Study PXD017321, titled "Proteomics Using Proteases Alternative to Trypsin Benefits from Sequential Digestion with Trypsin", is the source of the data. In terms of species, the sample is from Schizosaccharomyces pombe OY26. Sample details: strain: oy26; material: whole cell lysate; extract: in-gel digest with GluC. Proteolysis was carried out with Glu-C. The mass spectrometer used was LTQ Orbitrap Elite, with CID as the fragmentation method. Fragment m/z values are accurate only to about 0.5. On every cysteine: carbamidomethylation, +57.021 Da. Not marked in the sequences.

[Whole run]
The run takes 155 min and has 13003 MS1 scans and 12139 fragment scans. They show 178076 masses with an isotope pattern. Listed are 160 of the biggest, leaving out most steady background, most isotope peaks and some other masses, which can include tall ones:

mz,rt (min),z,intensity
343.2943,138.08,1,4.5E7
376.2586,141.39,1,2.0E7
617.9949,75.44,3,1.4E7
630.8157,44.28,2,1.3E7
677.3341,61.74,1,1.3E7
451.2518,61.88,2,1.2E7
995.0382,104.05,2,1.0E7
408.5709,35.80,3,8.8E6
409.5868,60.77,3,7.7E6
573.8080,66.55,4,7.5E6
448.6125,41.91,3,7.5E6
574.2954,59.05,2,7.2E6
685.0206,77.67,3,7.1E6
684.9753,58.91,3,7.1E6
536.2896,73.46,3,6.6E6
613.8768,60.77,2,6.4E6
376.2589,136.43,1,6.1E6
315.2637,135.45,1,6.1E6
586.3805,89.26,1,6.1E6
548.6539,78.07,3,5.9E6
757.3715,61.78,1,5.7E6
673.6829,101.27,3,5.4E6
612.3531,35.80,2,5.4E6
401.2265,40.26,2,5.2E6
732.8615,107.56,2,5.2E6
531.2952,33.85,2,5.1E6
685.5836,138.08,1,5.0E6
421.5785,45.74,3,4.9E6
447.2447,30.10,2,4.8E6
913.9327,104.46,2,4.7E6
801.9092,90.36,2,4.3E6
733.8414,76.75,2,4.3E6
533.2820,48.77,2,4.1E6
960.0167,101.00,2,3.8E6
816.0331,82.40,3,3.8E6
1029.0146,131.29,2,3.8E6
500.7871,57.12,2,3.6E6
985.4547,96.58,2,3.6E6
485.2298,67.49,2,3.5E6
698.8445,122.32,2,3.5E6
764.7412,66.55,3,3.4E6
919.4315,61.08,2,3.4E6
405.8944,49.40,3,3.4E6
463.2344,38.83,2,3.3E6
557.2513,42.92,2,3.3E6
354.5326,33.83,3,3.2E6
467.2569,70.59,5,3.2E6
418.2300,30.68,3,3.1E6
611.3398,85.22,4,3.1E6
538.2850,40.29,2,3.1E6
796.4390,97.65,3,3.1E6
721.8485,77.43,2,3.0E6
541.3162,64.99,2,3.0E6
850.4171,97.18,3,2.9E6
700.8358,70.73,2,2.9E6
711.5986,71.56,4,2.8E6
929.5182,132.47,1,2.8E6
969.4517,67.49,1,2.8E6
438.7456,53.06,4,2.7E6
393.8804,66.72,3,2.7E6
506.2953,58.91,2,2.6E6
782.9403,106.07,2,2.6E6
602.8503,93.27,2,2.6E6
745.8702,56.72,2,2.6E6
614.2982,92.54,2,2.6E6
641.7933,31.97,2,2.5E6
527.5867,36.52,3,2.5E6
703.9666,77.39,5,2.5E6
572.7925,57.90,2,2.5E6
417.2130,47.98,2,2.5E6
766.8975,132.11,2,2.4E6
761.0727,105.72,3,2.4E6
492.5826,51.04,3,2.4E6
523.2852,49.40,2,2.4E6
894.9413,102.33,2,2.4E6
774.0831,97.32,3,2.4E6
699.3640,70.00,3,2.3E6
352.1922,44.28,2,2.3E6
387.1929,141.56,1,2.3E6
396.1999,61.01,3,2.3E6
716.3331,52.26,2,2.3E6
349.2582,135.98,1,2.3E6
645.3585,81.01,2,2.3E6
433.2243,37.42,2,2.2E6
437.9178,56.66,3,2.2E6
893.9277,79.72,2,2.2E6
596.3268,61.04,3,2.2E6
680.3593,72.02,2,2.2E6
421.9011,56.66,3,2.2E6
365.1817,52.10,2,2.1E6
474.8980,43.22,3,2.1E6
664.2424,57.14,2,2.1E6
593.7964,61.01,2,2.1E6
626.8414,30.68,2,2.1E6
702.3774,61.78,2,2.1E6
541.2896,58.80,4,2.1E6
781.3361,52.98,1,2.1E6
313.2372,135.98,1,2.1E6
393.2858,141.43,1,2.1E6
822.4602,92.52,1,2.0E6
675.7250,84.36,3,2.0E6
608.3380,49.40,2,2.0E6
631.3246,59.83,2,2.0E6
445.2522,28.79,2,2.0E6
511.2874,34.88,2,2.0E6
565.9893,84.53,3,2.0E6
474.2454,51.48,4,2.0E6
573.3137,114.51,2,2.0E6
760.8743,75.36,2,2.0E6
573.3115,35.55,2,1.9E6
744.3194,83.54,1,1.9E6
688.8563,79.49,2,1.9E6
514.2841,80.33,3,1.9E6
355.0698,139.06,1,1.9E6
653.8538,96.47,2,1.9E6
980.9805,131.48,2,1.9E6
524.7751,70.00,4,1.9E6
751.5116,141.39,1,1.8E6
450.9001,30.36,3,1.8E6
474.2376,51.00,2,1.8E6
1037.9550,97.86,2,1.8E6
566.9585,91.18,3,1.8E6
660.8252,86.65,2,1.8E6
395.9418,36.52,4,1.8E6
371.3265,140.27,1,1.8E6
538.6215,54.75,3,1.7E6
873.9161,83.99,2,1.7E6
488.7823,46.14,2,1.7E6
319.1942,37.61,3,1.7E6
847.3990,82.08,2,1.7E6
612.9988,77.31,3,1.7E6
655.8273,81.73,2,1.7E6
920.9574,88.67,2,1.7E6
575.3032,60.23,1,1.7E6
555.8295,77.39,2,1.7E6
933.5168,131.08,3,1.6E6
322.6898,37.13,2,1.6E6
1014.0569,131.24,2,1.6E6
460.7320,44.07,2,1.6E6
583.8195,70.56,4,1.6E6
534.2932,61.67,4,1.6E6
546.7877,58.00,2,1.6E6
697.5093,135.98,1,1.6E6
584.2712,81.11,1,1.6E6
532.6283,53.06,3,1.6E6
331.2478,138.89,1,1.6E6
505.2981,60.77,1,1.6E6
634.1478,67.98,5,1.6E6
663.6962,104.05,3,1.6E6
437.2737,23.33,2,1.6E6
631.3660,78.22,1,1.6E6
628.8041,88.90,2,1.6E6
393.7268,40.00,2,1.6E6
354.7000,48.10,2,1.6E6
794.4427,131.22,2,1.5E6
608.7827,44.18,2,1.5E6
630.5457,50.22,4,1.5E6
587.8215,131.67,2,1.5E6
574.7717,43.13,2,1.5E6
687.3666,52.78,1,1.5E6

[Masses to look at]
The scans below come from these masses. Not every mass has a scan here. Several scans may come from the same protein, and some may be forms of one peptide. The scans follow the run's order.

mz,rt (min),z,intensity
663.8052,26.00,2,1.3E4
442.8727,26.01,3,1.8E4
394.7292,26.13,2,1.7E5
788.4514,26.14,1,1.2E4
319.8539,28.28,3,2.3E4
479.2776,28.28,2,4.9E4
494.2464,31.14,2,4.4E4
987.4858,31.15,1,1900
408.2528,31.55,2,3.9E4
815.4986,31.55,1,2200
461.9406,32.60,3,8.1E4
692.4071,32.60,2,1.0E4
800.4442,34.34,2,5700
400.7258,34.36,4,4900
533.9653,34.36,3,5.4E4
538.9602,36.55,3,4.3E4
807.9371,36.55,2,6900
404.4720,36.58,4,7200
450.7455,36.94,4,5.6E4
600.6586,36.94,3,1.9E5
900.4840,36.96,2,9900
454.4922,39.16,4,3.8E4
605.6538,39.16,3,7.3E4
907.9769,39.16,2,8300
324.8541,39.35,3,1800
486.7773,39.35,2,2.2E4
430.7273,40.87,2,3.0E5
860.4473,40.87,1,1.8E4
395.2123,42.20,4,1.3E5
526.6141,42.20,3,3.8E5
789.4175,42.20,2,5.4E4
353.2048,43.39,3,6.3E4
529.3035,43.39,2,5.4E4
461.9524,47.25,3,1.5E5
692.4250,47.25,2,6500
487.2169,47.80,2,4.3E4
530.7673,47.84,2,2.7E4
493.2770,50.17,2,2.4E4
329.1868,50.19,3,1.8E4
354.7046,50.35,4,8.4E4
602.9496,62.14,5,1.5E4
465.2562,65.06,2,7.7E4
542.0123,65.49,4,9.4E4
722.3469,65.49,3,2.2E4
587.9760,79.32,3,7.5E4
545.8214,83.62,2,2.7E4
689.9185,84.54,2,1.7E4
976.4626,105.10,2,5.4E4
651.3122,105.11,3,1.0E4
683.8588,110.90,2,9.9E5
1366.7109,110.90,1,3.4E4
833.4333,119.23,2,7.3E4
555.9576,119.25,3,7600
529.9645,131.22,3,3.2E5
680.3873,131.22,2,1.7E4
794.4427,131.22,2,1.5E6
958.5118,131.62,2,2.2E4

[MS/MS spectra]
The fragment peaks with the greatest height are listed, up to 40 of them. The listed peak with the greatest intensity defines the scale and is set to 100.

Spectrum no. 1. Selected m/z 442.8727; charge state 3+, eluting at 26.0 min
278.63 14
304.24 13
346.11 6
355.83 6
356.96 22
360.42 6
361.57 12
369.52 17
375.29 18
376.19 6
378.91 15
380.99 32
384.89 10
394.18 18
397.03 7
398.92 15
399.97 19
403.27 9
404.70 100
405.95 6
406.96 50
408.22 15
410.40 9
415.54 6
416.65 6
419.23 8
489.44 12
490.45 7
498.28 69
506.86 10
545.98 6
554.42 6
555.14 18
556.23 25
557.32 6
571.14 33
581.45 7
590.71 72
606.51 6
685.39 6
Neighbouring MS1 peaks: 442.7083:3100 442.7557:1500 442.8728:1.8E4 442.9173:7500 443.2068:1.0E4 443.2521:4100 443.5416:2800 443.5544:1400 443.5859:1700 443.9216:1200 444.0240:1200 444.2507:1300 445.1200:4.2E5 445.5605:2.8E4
Interpretation: DAKQQAEHDRE
How sure: 0.99
Fragment matches: y4 2+ 278.63, y2 304.24, y6 2+ 378.91, y9 3+ 380.99, b10 3+ 394.18, y10 3+ 404.70, y3 419.23, y8 2+ 506.86, y4 556.23, y4 iso1 557.32, y9 2+ or b5 571.14, b10 2+ 590.71, y10 2+ 606.51, y5 685.39

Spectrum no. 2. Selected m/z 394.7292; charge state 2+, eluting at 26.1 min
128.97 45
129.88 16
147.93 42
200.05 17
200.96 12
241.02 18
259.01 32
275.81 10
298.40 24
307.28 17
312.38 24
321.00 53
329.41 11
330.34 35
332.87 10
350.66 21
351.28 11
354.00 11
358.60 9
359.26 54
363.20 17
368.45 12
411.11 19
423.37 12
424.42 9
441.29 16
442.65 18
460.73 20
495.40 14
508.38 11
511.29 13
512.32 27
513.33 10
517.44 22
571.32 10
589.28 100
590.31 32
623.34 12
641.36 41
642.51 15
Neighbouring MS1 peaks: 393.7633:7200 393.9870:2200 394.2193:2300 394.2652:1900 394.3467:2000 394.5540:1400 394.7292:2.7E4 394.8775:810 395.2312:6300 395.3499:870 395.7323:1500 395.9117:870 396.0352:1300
Interpretation: AKKLAEE
How sure: 0.95
Fragment matches: y1 147.93, b2 200.05, y2-H2O 259.01, y6 2+ 359.26, b4 441.29, b5 512.32, b5 iso1 513.33, y5 589.28, y5 iso1 590.31, b6-H2O 623.34, b6 641.36, b6 iso1 642.51

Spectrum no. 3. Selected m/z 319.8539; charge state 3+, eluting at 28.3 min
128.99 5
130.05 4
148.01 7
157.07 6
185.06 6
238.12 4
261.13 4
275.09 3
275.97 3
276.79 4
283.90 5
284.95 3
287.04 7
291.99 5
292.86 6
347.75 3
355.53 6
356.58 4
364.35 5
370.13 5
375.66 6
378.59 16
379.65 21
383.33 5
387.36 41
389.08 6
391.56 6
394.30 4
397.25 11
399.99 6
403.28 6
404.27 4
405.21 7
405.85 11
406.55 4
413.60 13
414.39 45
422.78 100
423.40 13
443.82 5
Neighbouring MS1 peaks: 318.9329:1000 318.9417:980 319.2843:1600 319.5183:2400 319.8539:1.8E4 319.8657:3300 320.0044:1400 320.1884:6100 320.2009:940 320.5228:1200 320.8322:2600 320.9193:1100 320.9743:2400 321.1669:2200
Interpretation: LANKRVQE
How sure: 0.98
Fragment matches: y1 148.01, b2 185.06, y6-H2O 2+ or y6-NH3 2+ 378.59, y6 2+ 387.36, b7 2+ 405.85, y7-H2O 2+ 413.60, y7 2+ 422.78

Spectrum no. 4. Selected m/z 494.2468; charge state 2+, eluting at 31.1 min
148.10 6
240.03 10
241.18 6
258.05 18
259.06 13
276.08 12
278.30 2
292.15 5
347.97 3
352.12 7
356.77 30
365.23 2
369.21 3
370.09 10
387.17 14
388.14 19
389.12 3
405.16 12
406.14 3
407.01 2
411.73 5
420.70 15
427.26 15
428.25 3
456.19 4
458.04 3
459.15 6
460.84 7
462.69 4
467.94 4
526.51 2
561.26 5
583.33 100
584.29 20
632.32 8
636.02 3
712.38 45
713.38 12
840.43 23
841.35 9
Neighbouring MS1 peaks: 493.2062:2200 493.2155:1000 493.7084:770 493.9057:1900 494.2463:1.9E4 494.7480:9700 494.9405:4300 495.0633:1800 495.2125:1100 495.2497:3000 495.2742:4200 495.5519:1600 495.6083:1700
Interpretation: RAQAGVEQE
How sure: 0.99
Fragment matches: y1 148.10, y2-H2O 258.05, y2 276.08, b7 2+ 356.77, y3-H2O 387.17, y3-NH3 388.14, y3-NH3 iso1 389.12, y3 405.16, y3 iso1 406.14, b8 2+ 420.70, b4 427.26, b4 iso1 428.25, y5 561.26, b6 583.33, b6 iso1 584.29, y6 632.32, b7 712.38, b7 iso1 713.38, b8 840.43, b8 iso1 841.35

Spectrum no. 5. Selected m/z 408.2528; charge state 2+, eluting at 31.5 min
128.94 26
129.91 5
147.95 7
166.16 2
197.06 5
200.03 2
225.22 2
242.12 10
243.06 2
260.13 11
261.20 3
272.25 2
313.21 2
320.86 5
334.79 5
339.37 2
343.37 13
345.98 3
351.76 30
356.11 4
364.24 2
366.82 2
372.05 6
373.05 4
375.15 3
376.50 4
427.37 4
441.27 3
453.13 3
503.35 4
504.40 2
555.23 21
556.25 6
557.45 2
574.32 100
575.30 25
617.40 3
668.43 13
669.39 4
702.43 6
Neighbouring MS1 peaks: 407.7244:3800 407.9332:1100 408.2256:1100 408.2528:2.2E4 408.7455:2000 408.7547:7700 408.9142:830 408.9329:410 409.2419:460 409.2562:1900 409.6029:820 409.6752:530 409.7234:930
Interpretation: LKAKGGLE
How sure: 0.98
Fragment matches: y1 147.95, b2-NH3 225.22, b2 242.12, b3 313.21, y7 2+ 351.76, y4 375.15, b4 441.27, y5 503.35, b6 555.23, y6 574.32, y6 iso1 575.30, b7 668.43, b7 iso1 669.39, y7 702.43

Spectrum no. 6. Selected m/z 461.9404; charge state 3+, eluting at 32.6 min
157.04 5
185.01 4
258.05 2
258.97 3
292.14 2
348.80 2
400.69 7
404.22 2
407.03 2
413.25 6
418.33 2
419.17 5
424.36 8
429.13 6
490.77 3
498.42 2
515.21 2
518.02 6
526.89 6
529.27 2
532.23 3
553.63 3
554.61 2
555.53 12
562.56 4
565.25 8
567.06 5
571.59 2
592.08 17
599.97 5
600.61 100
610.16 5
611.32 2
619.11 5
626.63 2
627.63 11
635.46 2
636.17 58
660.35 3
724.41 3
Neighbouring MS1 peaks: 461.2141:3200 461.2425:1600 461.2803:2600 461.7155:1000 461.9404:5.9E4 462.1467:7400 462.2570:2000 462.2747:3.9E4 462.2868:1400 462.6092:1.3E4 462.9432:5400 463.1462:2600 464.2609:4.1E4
Interpretation: LAAQRALKQKQE
How sure: 0.99
Fragment matches: a2 157.04, b2 185.01, y3 404.22, b9 2+ 490.77, y4 532.23, y10-NH3 2+ 592.08, y10 2+ 600.61, y11-NH3 2+ 627.63, y11 2+ 636.17, y5 660.35, b7 724.41

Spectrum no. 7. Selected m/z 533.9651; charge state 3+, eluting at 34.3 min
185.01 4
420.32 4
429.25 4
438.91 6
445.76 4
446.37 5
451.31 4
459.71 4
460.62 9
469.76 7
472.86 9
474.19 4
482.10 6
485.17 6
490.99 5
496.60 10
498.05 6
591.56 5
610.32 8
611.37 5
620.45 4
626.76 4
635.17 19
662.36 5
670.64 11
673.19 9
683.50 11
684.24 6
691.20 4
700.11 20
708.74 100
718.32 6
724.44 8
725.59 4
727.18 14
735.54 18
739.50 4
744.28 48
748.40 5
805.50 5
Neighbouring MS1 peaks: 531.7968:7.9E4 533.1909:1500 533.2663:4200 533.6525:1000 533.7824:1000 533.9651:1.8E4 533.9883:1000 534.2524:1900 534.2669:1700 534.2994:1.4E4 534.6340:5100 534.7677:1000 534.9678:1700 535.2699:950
Against scan 6, the neutral mass is about 216.07 Da heavier. The peaks in common include scan 6's b2 and b7. Shifted by that mass, divided by the ion's charge: that scan's y3 to 620.45 (y5 here), y4 to 748.40 (y6 here), y10 2+ to 708.74 (y12 2+ here), y11 2+ to 744.28 (y13 2+ here).
Interpretation: LAAQRALKQKQESE
How sure: 0.99
Fragment matches: b2 185.01, y7 2+ 438.91, y12 3+ 472.86, y4-H2O 474.19, y13 3+ 496.60, b11-NH3 2+ or b11-H2O 2+ 610.32, y5 620.45, y11 2+ 673.19, b12 2+ 683.50, y12 2+ 708.74, b7 724.44, b7 iso1 725.59, b13 2+ 727.18, y13 2+ 744.28, y6 748.40

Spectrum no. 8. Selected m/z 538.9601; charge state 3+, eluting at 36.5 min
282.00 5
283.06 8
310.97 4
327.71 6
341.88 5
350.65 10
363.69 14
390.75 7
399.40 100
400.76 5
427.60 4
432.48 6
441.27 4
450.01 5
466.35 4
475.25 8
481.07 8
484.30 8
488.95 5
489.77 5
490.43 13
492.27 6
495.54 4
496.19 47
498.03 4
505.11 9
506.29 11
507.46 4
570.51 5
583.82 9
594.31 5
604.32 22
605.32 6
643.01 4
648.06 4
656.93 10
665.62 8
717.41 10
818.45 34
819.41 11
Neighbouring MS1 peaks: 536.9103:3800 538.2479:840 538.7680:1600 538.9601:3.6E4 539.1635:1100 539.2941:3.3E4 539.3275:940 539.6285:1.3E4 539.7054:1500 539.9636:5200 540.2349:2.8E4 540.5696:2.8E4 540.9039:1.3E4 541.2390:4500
Interpretation: LRRGQADTLATQRE
How sure: 0.90
Fragment matches: b6 2+ 341.88, b7 2+ 399.40, b8 2+ 450.01, b4-NH3 466.35, b9 2+ 506.29, b11-NH3 2+ or b11-H2O 2+ 583.82, y5 604.32, y5 iso1 605.32, y6 717.41, y7 818.45, y7 iso1 819.41

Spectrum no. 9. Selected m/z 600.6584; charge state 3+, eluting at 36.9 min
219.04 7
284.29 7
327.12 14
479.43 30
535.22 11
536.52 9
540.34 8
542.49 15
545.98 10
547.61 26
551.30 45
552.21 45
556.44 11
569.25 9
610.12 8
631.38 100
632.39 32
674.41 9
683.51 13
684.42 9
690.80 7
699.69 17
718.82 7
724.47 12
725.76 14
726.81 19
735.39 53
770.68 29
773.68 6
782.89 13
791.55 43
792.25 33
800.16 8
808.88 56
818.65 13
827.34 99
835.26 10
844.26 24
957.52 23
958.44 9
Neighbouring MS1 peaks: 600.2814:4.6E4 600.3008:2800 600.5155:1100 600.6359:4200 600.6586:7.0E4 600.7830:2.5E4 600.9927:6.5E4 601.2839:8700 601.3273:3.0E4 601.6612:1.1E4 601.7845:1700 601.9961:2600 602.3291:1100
Relative to scan 7, this peptide measures about 200.08 Da heavier. The peaks in common include scan 7's b7, b12 2+ and b13 2+. Moved by the same mass, divided by the ion's charge: that scan's y12 2+ to 808.88 (y14 2+ here), y13 2+ to 844.26 (y15 2+ here).
Interpretation: LAAQRALKQKQESEAE
How sure: 0.99
Fragment matches: y2 219.04, b5 540.34, b11-H2O 2+ 610.12, b12-H2O 2+ or y6-H2O 674.41, b12 2+ 683.51, b7 724.47, b13 2+ 726.81, b14-NH3 2+ or b14-H2O 2+ 782.89, b14 2+ 791.55, y14 2+ 808.88, b15 2+ 827.34, y15 2+ 844.26

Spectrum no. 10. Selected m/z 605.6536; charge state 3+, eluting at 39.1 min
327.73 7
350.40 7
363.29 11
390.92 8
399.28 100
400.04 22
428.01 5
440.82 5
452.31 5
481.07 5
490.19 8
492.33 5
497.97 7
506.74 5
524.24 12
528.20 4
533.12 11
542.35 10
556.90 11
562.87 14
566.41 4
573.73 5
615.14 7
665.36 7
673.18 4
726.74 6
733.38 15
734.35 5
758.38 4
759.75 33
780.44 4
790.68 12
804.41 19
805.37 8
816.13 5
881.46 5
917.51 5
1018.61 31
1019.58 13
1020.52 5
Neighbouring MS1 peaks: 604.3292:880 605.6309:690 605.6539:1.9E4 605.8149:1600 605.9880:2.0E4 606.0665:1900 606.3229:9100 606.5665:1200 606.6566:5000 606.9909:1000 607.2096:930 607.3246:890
Against scan 8, the neutral mass is about 200.08 Da heavier. The peaks in common include that scan's b7 2+. Moved by the same mass: scan 8's y5 to 804.41 (y7 here), y6 to 917.51 (y8 here), y7 to 1018.61 (y9 here).
Interpretation: LRRGQADTLATQREAE
How sure: 0.90
Fragment matches: b7 2+ 399.28, b8-H2O 2+ 440.82, b13 3+ 490.19, b10-H2O 2+ or b14 3+ 533.12, b15 3+ 556.90, b6-NH3 665.36, y6 733.38, b7-NH3 780.44, y7 804.41, y7 iso1 805.37, b8-NH3 881.46, y8 917.51, y9 1018.61, y9 iso1 1019.58

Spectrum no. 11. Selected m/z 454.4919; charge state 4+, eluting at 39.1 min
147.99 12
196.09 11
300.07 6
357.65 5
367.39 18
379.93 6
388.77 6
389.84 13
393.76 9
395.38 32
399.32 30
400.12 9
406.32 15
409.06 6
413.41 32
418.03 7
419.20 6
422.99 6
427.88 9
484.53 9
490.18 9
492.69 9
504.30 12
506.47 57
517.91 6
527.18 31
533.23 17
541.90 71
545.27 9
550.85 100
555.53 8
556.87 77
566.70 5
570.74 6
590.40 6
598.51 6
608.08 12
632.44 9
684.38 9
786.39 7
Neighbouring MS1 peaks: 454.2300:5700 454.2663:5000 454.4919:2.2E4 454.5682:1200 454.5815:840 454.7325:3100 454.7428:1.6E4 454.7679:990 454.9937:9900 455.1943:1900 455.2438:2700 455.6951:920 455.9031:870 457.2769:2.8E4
Same neutral mass as scan 10, at another charge and at about the same time. Shared peaks include scan 10's b7 2+, b13 3+ and b15 3+.
Interpretation: LRRGQADTLATQREAE
How sure: 0.99
Fragment matches: y1 147.99, y6 2+ 367.39, b11 3+ 395.38, b7 2+ 399.32, b13 3+ 490.18, y4 504.30, b9 2+ 506.47, b10 2+ 541.90, b15 3+ 556.87, y5 632.44, y7-H2O 786.39

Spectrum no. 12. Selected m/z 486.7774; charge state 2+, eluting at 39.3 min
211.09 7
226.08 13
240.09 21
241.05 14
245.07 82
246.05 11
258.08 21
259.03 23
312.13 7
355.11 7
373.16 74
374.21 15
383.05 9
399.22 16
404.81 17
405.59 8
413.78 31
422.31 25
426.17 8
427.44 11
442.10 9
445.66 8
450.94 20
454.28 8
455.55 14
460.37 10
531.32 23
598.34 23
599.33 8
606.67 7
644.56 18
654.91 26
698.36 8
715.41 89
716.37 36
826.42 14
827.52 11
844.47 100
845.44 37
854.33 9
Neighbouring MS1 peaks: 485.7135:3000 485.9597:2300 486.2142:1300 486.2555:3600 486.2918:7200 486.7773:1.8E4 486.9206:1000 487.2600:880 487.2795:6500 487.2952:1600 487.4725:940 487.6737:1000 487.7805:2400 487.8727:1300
Interpretation: KEAIRINE
How sure: 0.98
Fragment matches: b2-H2O 240.09, y2-NH3 245.07, b2 258.08, b3-NH3 312.13, y4 531.32, b5 598.34, b5 iso1 599.33, y6-NH3 698.36, y6 715.41, y6 iso1 716.37, y7-H2O 826.42, y7 844.47, y7 iso1 845.44

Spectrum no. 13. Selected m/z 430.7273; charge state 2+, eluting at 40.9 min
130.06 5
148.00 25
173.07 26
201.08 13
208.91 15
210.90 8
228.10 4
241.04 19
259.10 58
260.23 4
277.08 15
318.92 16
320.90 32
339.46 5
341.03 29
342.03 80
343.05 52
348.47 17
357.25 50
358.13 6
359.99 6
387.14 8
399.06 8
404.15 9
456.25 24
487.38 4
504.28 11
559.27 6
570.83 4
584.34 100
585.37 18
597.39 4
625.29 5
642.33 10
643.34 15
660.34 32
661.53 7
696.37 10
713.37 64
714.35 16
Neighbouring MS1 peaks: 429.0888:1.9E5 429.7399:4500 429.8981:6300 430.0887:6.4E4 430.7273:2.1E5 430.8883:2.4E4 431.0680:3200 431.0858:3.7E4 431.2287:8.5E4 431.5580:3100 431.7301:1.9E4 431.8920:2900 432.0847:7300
Interpretation: SLRVQEE
How sure: 0.99
Fragment matches: y1-H2O 130.06, y1 148.00, a2 173.07, b2 201.08, y2-H2O 259.10, y2 277.08, b3 357.25, b3 iso1 358.13, y3-H2O or y6 2+ 387.14, b4 456.25, y4 504.28, b5 584.34, b5 iso1 585.37, y5-H2O 642.33, y5-NH3 643.34, y5 660.34, y5 iso1 661.53, b6-NH3 696.37, b6 713.37, b6 iso1 714.35

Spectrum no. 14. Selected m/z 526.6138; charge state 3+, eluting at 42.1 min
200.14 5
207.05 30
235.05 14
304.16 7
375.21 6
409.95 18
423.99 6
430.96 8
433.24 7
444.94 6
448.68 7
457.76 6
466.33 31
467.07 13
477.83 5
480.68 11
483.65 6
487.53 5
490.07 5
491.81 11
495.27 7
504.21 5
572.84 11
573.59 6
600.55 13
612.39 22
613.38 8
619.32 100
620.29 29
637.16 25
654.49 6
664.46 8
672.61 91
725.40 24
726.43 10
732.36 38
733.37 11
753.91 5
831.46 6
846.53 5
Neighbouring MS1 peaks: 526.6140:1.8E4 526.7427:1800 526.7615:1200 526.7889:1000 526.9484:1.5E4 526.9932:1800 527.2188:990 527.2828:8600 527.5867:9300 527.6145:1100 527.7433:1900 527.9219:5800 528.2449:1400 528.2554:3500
Interpretation: AYAKAKNVIDAERE
How sure: 0.99
Fragment matches: a2 207.05, b2 235.05, y2 304.16, b8 2+ 423.99, y3 433.24, b9 2+ 480.68, y4 504.21, y10 2+ 572.84, y5 619.32, y5 iso1 620.29, y11 2+ 637.16, y12 2+ 672.61, y6 732.36, y6 iso1 733.37, y13 2+ 753.91, y7 831.46, b8 846.53

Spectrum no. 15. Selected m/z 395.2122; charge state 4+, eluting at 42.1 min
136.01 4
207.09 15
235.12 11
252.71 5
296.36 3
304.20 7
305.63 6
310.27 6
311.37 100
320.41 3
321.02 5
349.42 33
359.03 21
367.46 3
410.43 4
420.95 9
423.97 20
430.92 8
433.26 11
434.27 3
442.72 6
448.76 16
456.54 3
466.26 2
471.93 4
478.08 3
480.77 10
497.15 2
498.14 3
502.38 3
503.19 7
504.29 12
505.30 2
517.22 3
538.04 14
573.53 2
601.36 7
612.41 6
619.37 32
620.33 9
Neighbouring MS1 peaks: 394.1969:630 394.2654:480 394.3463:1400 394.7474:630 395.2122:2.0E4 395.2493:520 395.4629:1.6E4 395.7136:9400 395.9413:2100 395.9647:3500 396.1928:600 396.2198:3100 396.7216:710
Same neutral mass as scan 14, in a different charge state and at about the same time. Shared peaks include scan 14's b2, b8 2+, b9 2+, y2, y3, y4 and y5.
Interpretation: AYAKAKNVIDAERE
How sure: 0.99
Fragment matches: a2 207.09, b2 235.12, y2 304.20, b8 2+ 423.97, y3 433.26, y12 3+ 448.76, b9 2+ 480.77, y4 504.29, b10 2+ 538.04, y5-H2O 601.36, y5 619.37, y5 iso1 620.33

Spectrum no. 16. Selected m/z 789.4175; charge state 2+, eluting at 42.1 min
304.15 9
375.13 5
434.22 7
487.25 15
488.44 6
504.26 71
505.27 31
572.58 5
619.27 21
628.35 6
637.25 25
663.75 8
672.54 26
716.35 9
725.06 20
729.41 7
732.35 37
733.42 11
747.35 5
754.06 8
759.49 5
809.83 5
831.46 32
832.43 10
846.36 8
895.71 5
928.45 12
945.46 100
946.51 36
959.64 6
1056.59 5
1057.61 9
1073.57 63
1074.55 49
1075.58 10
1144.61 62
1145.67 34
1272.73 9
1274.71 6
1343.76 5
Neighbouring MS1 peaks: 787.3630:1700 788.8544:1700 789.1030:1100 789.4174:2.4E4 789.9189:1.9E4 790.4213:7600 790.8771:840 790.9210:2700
Same neutral mass as scan 15, in a different charge state and at about the same time. Shared peaks include scan 15's y2, y4 and y5.
Interpretation: AYAKAKNVIDAERE
How sure: 0.99
Fragment matches: y2 304.15, b4 434.22, b5-H2O or y4-NH3 487.25, y4 504.26, y5 619.27, y11 2+ 637.25, y12 2+ 672.54, b13 2+ 716.35, b7-H2O 729.41, y6 732.35, y6 iso1 733.42, b7 747.35, y13 2+ 754.06, y7 831.46, y7 iso1 832.43, b8 846.36, y8-NH3 928.45, y8 945.46, y8 iso1 946.51, b9 959.64, b10-NH3 1057.61, y9 1073.57, y10 1144.61, y11 1272.73, b12 1274.71, y12 1343.76

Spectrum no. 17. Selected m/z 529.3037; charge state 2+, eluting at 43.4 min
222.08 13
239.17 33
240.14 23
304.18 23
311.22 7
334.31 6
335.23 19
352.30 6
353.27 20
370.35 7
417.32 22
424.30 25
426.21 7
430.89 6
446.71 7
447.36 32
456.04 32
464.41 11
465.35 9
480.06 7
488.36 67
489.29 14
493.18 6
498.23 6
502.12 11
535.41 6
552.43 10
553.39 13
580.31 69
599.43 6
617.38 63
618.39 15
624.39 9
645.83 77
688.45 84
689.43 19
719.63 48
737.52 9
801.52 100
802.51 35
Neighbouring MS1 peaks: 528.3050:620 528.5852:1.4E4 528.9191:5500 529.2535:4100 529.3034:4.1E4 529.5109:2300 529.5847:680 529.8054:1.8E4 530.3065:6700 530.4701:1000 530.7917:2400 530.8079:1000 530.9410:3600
Interpretation: QKLAEAIRE
How sure: 0.99
Fragment matches: b2-H2O 239.17, y2 304.18, b3-H2O 352.30, b3-NH3 353.27, b3 370.35, y3 417.32, b4-NH3 424.30, b8 2+ 456.04, y4 488.36, y4 iso1 489.29, b5-H2O 552.43, b5-NH3 553.39, y5-H2O 599.43, y5 617.38, y5 iso1 618.39, b6-NH3 624.39, y6 688.45, y6 iso1 689.43, b7-NH3 737.52, y7 801.52, y7 iso1 802.51

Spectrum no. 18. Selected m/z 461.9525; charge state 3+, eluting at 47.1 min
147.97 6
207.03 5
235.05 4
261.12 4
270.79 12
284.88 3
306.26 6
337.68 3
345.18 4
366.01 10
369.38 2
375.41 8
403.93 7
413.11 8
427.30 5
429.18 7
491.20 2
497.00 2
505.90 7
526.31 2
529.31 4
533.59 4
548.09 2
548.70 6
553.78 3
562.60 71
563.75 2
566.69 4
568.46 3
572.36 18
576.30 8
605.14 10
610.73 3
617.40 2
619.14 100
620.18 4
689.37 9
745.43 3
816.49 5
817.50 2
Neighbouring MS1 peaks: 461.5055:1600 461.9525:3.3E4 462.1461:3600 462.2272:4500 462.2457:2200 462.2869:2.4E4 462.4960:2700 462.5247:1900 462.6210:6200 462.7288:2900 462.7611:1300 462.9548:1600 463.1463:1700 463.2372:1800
Interpretation: RKAVIAQRSLLE
How sure: 0.99
Fragment matches: y1 147.97, y2 261.12, b10 2+ 562.60, b5 568.46, y5 617.40, b11 2+ 619.14, y6 745.43, y7 816.49, y7 iso1 817.50

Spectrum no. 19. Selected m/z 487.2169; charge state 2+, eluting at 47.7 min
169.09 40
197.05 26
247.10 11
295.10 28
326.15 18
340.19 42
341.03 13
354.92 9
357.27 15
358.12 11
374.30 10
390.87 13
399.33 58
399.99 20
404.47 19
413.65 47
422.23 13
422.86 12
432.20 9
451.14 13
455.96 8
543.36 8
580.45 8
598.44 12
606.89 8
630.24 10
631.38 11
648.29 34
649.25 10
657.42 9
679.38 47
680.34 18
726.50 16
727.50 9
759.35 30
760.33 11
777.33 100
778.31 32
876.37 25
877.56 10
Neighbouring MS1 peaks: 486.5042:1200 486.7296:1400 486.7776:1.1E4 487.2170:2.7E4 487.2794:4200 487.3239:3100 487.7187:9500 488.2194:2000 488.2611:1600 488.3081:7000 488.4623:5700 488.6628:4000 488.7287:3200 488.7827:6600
Interpretation: PVESEHFE
How sure: 0.99
Fragment matches: a2 169.09, b2 197.05, y2 295.10, b3 326.15, b6 2+ 340.19, b7 2+ 413.65, y3 432.20, y5-H2O 630.24, y5 648.29, y5 iso1 649.25, b6 679.38, b6 iso1 680.34, y6-H2O 759.35, y6-H2O iso1 760.33, y6 777.33, y6 iso1 778.31, y7 876.37, y7 iso1 877.56

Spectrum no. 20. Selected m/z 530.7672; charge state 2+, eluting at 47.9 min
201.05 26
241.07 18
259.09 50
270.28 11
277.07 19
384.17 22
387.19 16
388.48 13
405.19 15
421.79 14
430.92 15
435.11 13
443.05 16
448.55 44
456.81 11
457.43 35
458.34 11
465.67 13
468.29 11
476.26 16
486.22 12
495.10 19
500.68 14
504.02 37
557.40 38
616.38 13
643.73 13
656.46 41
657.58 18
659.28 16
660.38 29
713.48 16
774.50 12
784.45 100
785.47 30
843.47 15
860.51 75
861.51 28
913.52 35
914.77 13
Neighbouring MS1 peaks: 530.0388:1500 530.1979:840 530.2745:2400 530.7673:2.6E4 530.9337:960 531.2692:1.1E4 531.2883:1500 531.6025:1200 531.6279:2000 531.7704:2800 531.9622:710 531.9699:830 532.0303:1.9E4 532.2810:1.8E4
Relative to scan 13, the neutral mass is about 200.08 Da heavier. The peaks in common include scan 13's y2 and y5. Shifted by that mass: that scan's b3 to 557.40 (b5 here), b4 to 656.46 (b6 here), b5 to 784.45 (b7 here), b6 to 913.52 (b8 here).
Interpretation: AESLRVQEE
How sure: 0.99
Fragment matches: b2 201.05, y2-H2O 259.09, y2 277.07, y3-H2O or y6 2+ 387.19, y3 405.19, y7 2+ 430.92, b8 2+ 457.43, b5 557.40, b6 656.46, b6 iso1 657.58, y5 660.38, b7 784.45, b7 iso1 785.47, y7-NH3 843.47, y7 860.51, y7 iso1 861.51, b8 913.52

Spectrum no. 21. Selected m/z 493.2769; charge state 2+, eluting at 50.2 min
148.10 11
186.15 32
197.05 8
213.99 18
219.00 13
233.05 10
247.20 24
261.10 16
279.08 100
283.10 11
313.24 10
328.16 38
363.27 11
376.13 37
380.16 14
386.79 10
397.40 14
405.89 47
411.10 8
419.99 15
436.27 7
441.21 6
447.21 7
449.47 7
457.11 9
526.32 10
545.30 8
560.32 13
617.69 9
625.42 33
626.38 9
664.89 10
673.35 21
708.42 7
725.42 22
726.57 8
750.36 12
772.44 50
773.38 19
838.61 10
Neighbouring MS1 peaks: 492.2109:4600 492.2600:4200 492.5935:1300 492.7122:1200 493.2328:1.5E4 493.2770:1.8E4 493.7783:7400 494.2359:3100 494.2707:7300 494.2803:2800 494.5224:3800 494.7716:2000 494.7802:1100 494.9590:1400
Interpretation: NVVKHFIE
How sure: 0.99
Fragment matches: y1 148.10, a2 186.15, b2-NH3 197.05, b2 213.99, y2 261.10, b3 313.24, y5-H2O 2+ 328.16, b6 2+ 363.27, y6 2+ 386.79, b7 2+ 419.99, y7 2+ 436.27, b4 441.21, y4 545.30, b5-H2O 560.32, y5 673.35, b6-NH3 708.42, b6 725.42, b6 iso1 726.57, y6 772.44, y6 iso1 773.38, b7 838.61

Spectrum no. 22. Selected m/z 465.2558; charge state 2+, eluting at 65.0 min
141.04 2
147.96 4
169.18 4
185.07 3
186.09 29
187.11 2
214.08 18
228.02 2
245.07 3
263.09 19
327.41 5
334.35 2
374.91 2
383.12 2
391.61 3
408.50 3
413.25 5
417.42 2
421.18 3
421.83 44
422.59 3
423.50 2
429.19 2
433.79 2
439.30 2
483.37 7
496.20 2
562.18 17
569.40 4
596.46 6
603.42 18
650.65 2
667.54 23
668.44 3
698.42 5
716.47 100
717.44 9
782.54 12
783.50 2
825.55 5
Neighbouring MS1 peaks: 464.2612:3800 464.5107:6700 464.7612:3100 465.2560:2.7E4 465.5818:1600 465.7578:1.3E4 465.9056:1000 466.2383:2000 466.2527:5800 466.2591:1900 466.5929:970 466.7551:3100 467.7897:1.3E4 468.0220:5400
Interpretation: NVLRLADE
How sure: 0.99
Fragment matches: a2 186.09, b2 214.08, y2-H2O 245.07, y2 263.09, b3 327.41, y7 2+ 408.50, y4-H2O 429.19, b4 483.37, b5 596.46, y5 603.42, b6 667.54, b6 iso1 668.44, y6-H2O 698.42, y6 716.47, y6 iso1 717.44, b7 782.54, b7 iso1 783.50

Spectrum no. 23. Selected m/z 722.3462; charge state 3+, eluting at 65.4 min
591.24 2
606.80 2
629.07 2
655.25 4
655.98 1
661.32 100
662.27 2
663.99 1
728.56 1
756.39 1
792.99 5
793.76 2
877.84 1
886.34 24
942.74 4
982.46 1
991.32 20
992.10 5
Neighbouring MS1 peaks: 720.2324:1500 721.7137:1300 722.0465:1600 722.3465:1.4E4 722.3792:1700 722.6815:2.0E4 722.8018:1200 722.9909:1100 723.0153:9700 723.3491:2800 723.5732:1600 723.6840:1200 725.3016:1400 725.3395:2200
Interpretation: AIPLWEEDAKQQAEHDRE
How sure: 0.90
Fragment matches: y14 3+ 591.24, y16 3+ 661.32, y13 2+ 792.99, y14 2+ 886.34, y15 2+ 942.74, y16 2+ 991.32

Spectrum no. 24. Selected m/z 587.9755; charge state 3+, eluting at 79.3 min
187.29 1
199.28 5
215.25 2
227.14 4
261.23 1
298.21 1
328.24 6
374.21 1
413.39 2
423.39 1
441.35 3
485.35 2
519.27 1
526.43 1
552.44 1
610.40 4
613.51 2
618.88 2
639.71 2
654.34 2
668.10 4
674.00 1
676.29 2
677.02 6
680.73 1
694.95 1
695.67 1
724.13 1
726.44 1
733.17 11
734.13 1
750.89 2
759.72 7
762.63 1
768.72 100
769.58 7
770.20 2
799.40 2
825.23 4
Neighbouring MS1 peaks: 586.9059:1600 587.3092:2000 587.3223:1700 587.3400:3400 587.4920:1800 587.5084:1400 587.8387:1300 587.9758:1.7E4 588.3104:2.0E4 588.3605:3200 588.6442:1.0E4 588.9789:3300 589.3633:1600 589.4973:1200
Interpretation: LIALDQHSSALQSLHE
How sure: 0.99
Fragment matches: a2 199.28, b2 227.14, b12 2+ 639.71, b6 654.34, y13 2+ 733.17, y14 2+ 768.72, y15 2+ 825.23

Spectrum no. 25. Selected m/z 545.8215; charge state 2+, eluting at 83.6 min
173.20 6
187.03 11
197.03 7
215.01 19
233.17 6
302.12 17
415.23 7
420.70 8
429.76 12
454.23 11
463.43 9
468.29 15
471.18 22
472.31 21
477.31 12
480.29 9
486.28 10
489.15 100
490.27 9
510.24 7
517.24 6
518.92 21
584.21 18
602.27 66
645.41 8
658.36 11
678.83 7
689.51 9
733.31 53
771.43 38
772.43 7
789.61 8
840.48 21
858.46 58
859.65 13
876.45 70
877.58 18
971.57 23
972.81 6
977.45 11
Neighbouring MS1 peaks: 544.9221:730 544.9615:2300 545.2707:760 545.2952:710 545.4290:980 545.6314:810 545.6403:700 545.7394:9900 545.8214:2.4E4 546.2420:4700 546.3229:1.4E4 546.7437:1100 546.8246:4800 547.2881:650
Interpretation: ITSDKLLSLT
How sure: 0.99
Fragment matches: a2 187.03, b2-H2O 197.03, b2 215.01, y2 233.17, b3 302.12, y4-H2O 415.23, b8 2+ or y8-H2O 2+ 429.76, y9-H2O 2+ 480.29, b9 2+ 486.28, y9 2+ 489.15, a5 517.24, b6 658.36, b7 771.43, y7 789.61, b8-H2O 840.48, b8 858.46, b8 iso1 859.65, y8 876.45, y8 iso1 877.58, b9 971.57, y9 977.45

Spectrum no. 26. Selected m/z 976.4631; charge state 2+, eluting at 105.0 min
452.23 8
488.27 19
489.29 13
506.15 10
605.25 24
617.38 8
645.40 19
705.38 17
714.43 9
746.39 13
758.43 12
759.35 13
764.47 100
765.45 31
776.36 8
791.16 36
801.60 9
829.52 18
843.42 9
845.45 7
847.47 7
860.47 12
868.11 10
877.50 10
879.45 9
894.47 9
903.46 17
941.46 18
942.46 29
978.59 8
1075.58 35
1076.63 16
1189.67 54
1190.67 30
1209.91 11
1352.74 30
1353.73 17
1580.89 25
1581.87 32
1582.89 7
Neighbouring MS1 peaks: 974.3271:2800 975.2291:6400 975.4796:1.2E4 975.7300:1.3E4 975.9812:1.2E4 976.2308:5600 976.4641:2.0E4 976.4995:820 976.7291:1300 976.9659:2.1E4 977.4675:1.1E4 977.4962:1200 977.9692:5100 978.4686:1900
Interpretation: SIGNPMYNVPDFERIAE
How sure: 0.85
Other possibilities: SIGNPMYNPVDFERIAE [0.15]
Fragment matches (best match): b5-NH3 452.23, y4 488.27, y5 617.38, b7-NH3 746.39, y6 764.47, y6 iso1 765.45, y13 2+ 791.16, b8-NH3 860.47, b8 877.50, y7 879.45, y9 1075.58, y9 iso1 1076.63, y10 1189.67, y10 iso1 1190.67, y11 1352.74, y11 iso1 1353.73, y13 1580.89

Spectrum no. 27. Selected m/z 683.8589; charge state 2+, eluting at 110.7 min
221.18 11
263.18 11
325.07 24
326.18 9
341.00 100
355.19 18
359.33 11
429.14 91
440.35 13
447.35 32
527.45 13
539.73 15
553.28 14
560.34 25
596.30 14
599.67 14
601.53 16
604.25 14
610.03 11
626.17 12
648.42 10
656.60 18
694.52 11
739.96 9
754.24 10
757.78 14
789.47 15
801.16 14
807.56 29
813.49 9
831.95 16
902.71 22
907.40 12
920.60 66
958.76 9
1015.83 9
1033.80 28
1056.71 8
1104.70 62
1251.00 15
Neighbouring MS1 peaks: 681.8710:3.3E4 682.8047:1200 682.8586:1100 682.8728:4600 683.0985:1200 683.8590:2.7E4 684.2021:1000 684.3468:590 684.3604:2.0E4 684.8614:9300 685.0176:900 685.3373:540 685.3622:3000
Interpretation: LATSYSALILADE
How sure: 0.90
Fragment matches: y2 263.18, y4 447.35, y5 560.34, b7 694.52, b8-H2O 789.47, b8 807.56, y8-H2O 813.49, b9 920.60, b10 1033.80, b11 1104.70

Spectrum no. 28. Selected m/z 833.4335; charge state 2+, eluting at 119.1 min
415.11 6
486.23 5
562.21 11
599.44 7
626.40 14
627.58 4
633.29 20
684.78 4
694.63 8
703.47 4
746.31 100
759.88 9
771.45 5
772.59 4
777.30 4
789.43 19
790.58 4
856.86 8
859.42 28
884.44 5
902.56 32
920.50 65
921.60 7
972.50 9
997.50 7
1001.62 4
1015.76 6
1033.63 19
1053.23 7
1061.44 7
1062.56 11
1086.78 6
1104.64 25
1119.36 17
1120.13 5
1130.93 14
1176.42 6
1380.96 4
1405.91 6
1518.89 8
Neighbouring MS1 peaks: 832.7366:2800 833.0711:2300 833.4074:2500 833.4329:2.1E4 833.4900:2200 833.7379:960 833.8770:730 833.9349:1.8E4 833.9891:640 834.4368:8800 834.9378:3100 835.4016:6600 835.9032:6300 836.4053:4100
Compared with scan 27, this peptide measures about 299.15 Da heavier. Recurring here: that scan's b9, b10 and b11. Moved by the same mass: scan 27's y2 to 562.21 (y5 here), y4 to 746.31 (y7 here), y5 to 859.42 (y8 here).
Interpretation: LATSYSALILADEGIE
How sure: 0.99
Fragment matches: y5 562.21, y6 633.29, y7 746.31, b8-H2O 789.43, b8-H2O iso1 790.58, y8 859.42, b9-H2O 902.56, b9 920.50, b9 iso1 921.60, y9 972.50, b10 1033.63, b11 1104.64, b14 1405.91, b15 1518.89

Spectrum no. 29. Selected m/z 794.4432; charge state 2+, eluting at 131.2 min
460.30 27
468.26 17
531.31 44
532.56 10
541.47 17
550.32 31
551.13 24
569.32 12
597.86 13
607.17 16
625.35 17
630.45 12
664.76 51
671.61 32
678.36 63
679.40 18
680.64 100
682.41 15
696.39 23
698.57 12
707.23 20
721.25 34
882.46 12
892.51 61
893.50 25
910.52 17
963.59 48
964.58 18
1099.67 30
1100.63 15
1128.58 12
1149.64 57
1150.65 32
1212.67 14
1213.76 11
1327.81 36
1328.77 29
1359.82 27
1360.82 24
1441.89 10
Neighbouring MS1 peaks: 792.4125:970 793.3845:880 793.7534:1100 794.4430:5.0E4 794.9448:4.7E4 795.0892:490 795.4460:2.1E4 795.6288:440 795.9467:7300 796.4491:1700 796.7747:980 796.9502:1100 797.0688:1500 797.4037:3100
Interpretation: VEPIWATIFAKALE
How sure: 0.99
Fragment matches: y4 460.30, y5 531.31, b5 625.35, y6 678.36, y6 iso1 679.40, y12 2+ 680.64, b6 696.39, y8 892.51, y8 iso1 893.50, b8 910.52, y9 963.59, y9 iso1 964.58, b10 1128.58, y10 1149.64, y10 iso1 1150.65, b12 1327.81, b12 iso1 1328.77, y12 1359.82, y12 iso1 1360.82

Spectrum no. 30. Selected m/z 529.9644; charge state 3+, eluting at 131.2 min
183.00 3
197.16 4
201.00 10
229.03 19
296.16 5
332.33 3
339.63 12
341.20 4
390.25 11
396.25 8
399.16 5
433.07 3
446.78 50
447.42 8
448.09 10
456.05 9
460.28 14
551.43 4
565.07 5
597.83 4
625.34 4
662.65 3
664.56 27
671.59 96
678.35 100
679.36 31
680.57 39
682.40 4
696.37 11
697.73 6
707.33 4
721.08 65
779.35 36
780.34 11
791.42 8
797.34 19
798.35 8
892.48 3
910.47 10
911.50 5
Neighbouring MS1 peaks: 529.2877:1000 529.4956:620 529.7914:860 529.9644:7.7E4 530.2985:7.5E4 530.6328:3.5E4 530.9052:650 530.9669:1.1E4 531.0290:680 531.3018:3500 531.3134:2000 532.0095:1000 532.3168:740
The same neutral mass as scan 29, at another charge and at about the same time. Recurring here: that scan's b5, b6, b8, y4, y6 and y12 2+.
Interpretation: VEPIWATIFAKALE
How sure: 0.99
Fragment matches: a2 201.00, b2 229.03, y6 2+ 339.63, b7-H2O 2+ 390.25, y7 2+ 396.25, b7 2+ 399.16, y8 2+ 446.78, b8 2+ 456.05, y4 460.28, b5 625.34, b12 2+ 664.56, y12-H2O 2+ 671.59, y6 678.35, y6 iso1 679.36, y12 2+ 680.57, b6 696.37, b13 2+ 721.08, b7-H2O 779.35, b7-H2O iso1 780.34, y7 791.42, b7 797.34, b7 iso1 798.35, b8 910.47, b8 iso1 911.50

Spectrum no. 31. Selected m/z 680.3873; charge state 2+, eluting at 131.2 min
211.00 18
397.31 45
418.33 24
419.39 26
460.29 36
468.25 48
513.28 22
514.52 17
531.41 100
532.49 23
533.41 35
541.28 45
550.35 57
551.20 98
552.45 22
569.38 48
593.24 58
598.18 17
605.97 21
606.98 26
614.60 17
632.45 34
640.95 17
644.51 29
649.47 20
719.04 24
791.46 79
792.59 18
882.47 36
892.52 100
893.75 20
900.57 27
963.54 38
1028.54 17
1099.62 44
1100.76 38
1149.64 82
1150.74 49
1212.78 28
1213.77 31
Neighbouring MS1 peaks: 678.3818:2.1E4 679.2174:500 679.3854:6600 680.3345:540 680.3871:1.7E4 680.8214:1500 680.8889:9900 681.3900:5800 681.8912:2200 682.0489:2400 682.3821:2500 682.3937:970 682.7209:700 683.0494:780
Against scan 30, the neutral mass is about 228.11 Da lighter. The peaks in common include that scan's y4 and y7. Moved by the same mass, divided by the ion's charge: that scan's b5 to 397.31 (b3 here), b6 to 468.25 (b4 here), b7 to 569.38 (b5 here), b12 2+ to 550.35 (b10 2+ here), b13 2+ to 606.98 (b11 2+ here).
Interpretation: PIWATIFAKALE
How sure: 0.99
Fragment matches: b2 211.00, b3 397.31, y4 460.29, b4 468.25, y5-H2O 513.28, y5 531.41, y5 iso1 532.49, b10 2+ 550.35, b5 569.38, b11 2+ 606.98, y7 791.46, y7 iso1 792.59, b8-H2O 882.47, y8 892.52, b8 900.57, y9 963.54, b9 1028.54, b10 1099.62, b10 iso1 1100.76, y10 1149.64, y10 iso1 1150.74, b11 1212.78

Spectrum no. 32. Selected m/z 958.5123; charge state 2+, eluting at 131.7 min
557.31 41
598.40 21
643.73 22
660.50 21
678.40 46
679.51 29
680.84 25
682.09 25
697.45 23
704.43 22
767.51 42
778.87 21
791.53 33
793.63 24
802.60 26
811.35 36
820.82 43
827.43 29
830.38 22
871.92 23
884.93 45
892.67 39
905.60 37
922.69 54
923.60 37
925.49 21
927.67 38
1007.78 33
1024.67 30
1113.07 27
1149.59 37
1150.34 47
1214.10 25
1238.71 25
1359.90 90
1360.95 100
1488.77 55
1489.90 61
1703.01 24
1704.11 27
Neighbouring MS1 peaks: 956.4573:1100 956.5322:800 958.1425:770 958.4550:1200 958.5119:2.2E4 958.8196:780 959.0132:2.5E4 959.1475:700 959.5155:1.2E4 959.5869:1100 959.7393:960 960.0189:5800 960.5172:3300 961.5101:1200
Relative to scan 29, the neutral mass is about 328.14 Da heavier. Recurring here: scan 29's y6, y8, y10, y12 and y12 2+. Shifted by that mass: scan 29's b6 to 1024.67 (b9 here), b8 to 1238.71 (b11 here).
Interpretation: NVDVEPIWATIFAKALE
How sure: 0.99
Fragment matches: b5 557.31, y6-H2O 660.50, y6 678.40, y12 2+ 680.84, b7 767.51, y7 791.53, y8 892.67, a8 925.49, b9 1024.67, y10 1149.59, b11 1238.71, y12 1359.90, y13 1488.77, y13 iso1 1489.90, y15 1703.01, y15 iso1 1704.11

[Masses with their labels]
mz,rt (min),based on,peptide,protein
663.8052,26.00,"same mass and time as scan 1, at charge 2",DAKQQAEHDRE,tif32
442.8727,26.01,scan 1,DAKQQAEHDRE,tif32
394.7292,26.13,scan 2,AKKLAEE,tif32 (or a close relative)
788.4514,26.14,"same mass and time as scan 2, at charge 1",AKKLAEE,tif32 (or a close relative)
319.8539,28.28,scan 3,LANKRVQE,tif32
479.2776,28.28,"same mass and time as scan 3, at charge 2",LANKRVQE,tif32
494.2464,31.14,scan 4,RAQAGVEQE,tif32
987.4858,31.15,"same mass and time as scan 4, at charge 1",RAQAGVEQE,tif32
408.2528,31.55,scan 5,LKAKGGLE,tif32
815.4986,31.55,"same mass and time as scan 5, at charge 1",LKAKGGLE,tif32
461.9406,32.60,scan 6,LAAQRALKQKQE,tif32
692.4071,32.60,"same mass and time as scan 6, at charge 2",LAAQRALKQKQE,tif32
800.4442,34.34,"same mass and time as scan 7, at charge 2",LAAQRALKQKQESE,tif32
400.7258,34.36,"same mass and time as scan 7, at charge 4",LAAQRALKQKQESE,tif32
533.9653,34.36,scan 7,LAAQRALKQKQESE,tif32
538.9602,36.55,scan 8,LRRGQADTLATQRE,tif32
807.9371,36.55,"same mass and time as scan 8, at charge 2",LRRGQADTLATQRE,tif32
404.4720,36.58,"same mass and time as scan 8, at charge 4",LRRGQADTLATQRE,tif32
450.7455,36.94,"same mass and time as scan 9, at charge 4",LAAQRALKQKQESEAE,tif32
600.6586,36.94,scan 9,LAAQRALKQKQESEAE,tif32
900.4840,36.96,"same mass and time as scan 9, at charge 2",LAAQRALKQKQESEAE,tif32
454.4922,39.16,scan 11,LRRGQADTLATQREAE,tif32
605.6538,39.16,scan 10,LRRGQADTLATQREAE,tif32
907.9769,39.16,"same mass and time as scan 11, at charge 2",LRRGQADTLATQREAE,tif32
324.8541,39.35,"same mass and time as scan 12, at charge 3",KEAIRINE,tif32
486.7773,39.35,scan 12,KEAIRINE,tif32
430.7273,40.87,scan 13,SLRVQEE,tif32
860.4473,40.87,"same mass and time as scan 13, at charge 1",SLRVQEE,tif32
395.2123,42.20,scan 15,AYAKAKNVIDAERE,tif32
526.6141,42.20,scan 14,AYAKAKNVIDAERE,tif32
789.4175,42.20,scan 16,AYAKAKNVIDAERE,tif32
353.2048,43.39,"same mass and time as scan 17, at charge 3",QKLAEAIRE,tif32
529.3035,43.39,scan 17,QKLAEAIRE,tif32
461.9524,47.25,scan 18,RKAVIAQRSLLE,tif32
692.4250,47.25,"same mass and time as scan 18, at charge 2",RKAVIAQRSLLE,tif32
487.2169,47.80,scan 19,PVESEHFE,met17
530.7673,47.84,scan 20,AESLRVQEE,tif32
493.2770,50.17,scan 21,NVVKHFIE,tif32
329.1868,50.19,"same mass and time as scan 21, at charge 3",NVVKHFIE,tif32
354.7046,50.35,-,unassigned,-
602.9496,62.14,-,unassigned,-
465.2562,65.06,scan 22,NVLRLADE,tif32
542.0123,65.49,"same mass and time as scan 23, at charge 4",AIPLWEEDAKQQAEHDRE,tif32
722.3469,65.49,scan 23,AIPLWEEDAKQQAEHDRE,tif32
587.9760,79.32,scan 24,LIALDQHSSALQSLHE,tif32
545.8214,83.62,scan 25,ITSDKLLSLT,rpp102 (or a close relative)
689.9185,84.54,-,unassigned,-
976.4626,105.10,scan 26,SIGNPMYNVPDFERIAE,met17
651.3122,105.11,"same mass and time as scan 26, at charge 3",SIGNPMYNVPDFERIAE,met17
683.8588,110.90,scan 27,LATSYSALILADE,rpp102 (or a close relative)
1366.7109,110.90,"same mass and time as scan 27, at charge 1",LATSYSALILADE,rpp102 (or a close relative)
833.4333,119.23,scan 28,LATSYSALILADEGIE,rpp102 (or a close relative)
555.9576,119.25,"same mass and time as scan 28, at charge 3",LATSYSALILADEGIE,rpp102 (or a close relative)
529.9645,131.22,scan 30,VEPIWATIFAKALE,rpp102 (or a close relative)
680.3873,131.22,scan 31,PIWATIFAKALE,rpp102 (or a close relative)
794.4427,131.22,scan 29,VEPIWATIFAKALE,rpp102 (or a close relative)
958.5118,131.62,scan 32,NVDVEPIWATIFAKALE,rpp102 (or a close relative)

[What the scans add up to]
- Scans 1, 2, 3, 4, 5, 6, 7, 8, 9, 10, 11, 12, 13, 14, 15, 16, 17, 18, 20, 21, 22, 23 and 24: 20 peptides of Eukaryotic translation initiation factor 3 subunit A (tif32, O74760). These scans cover residues 10-33, 89-104, 548-607, 620-642, 693-710, 762-775 and 784-792 of its 932 residues. 1 of the peptides could also come from a close relative.
- Scans 19 and 26: 2 peptides of Homocysteine synthase (met17, O13326). These scans cover residues 2-9 and 156-172 of its 429 residues.
- Scans 25, 27, 28, 29, 30, 31 and 32: 6 peptides of Large ribosomal subunit protein P1B (rpp102, P17477). These scans cover residues 6-31 and 35-51 of its 110 residues. Each could also come from a close relative.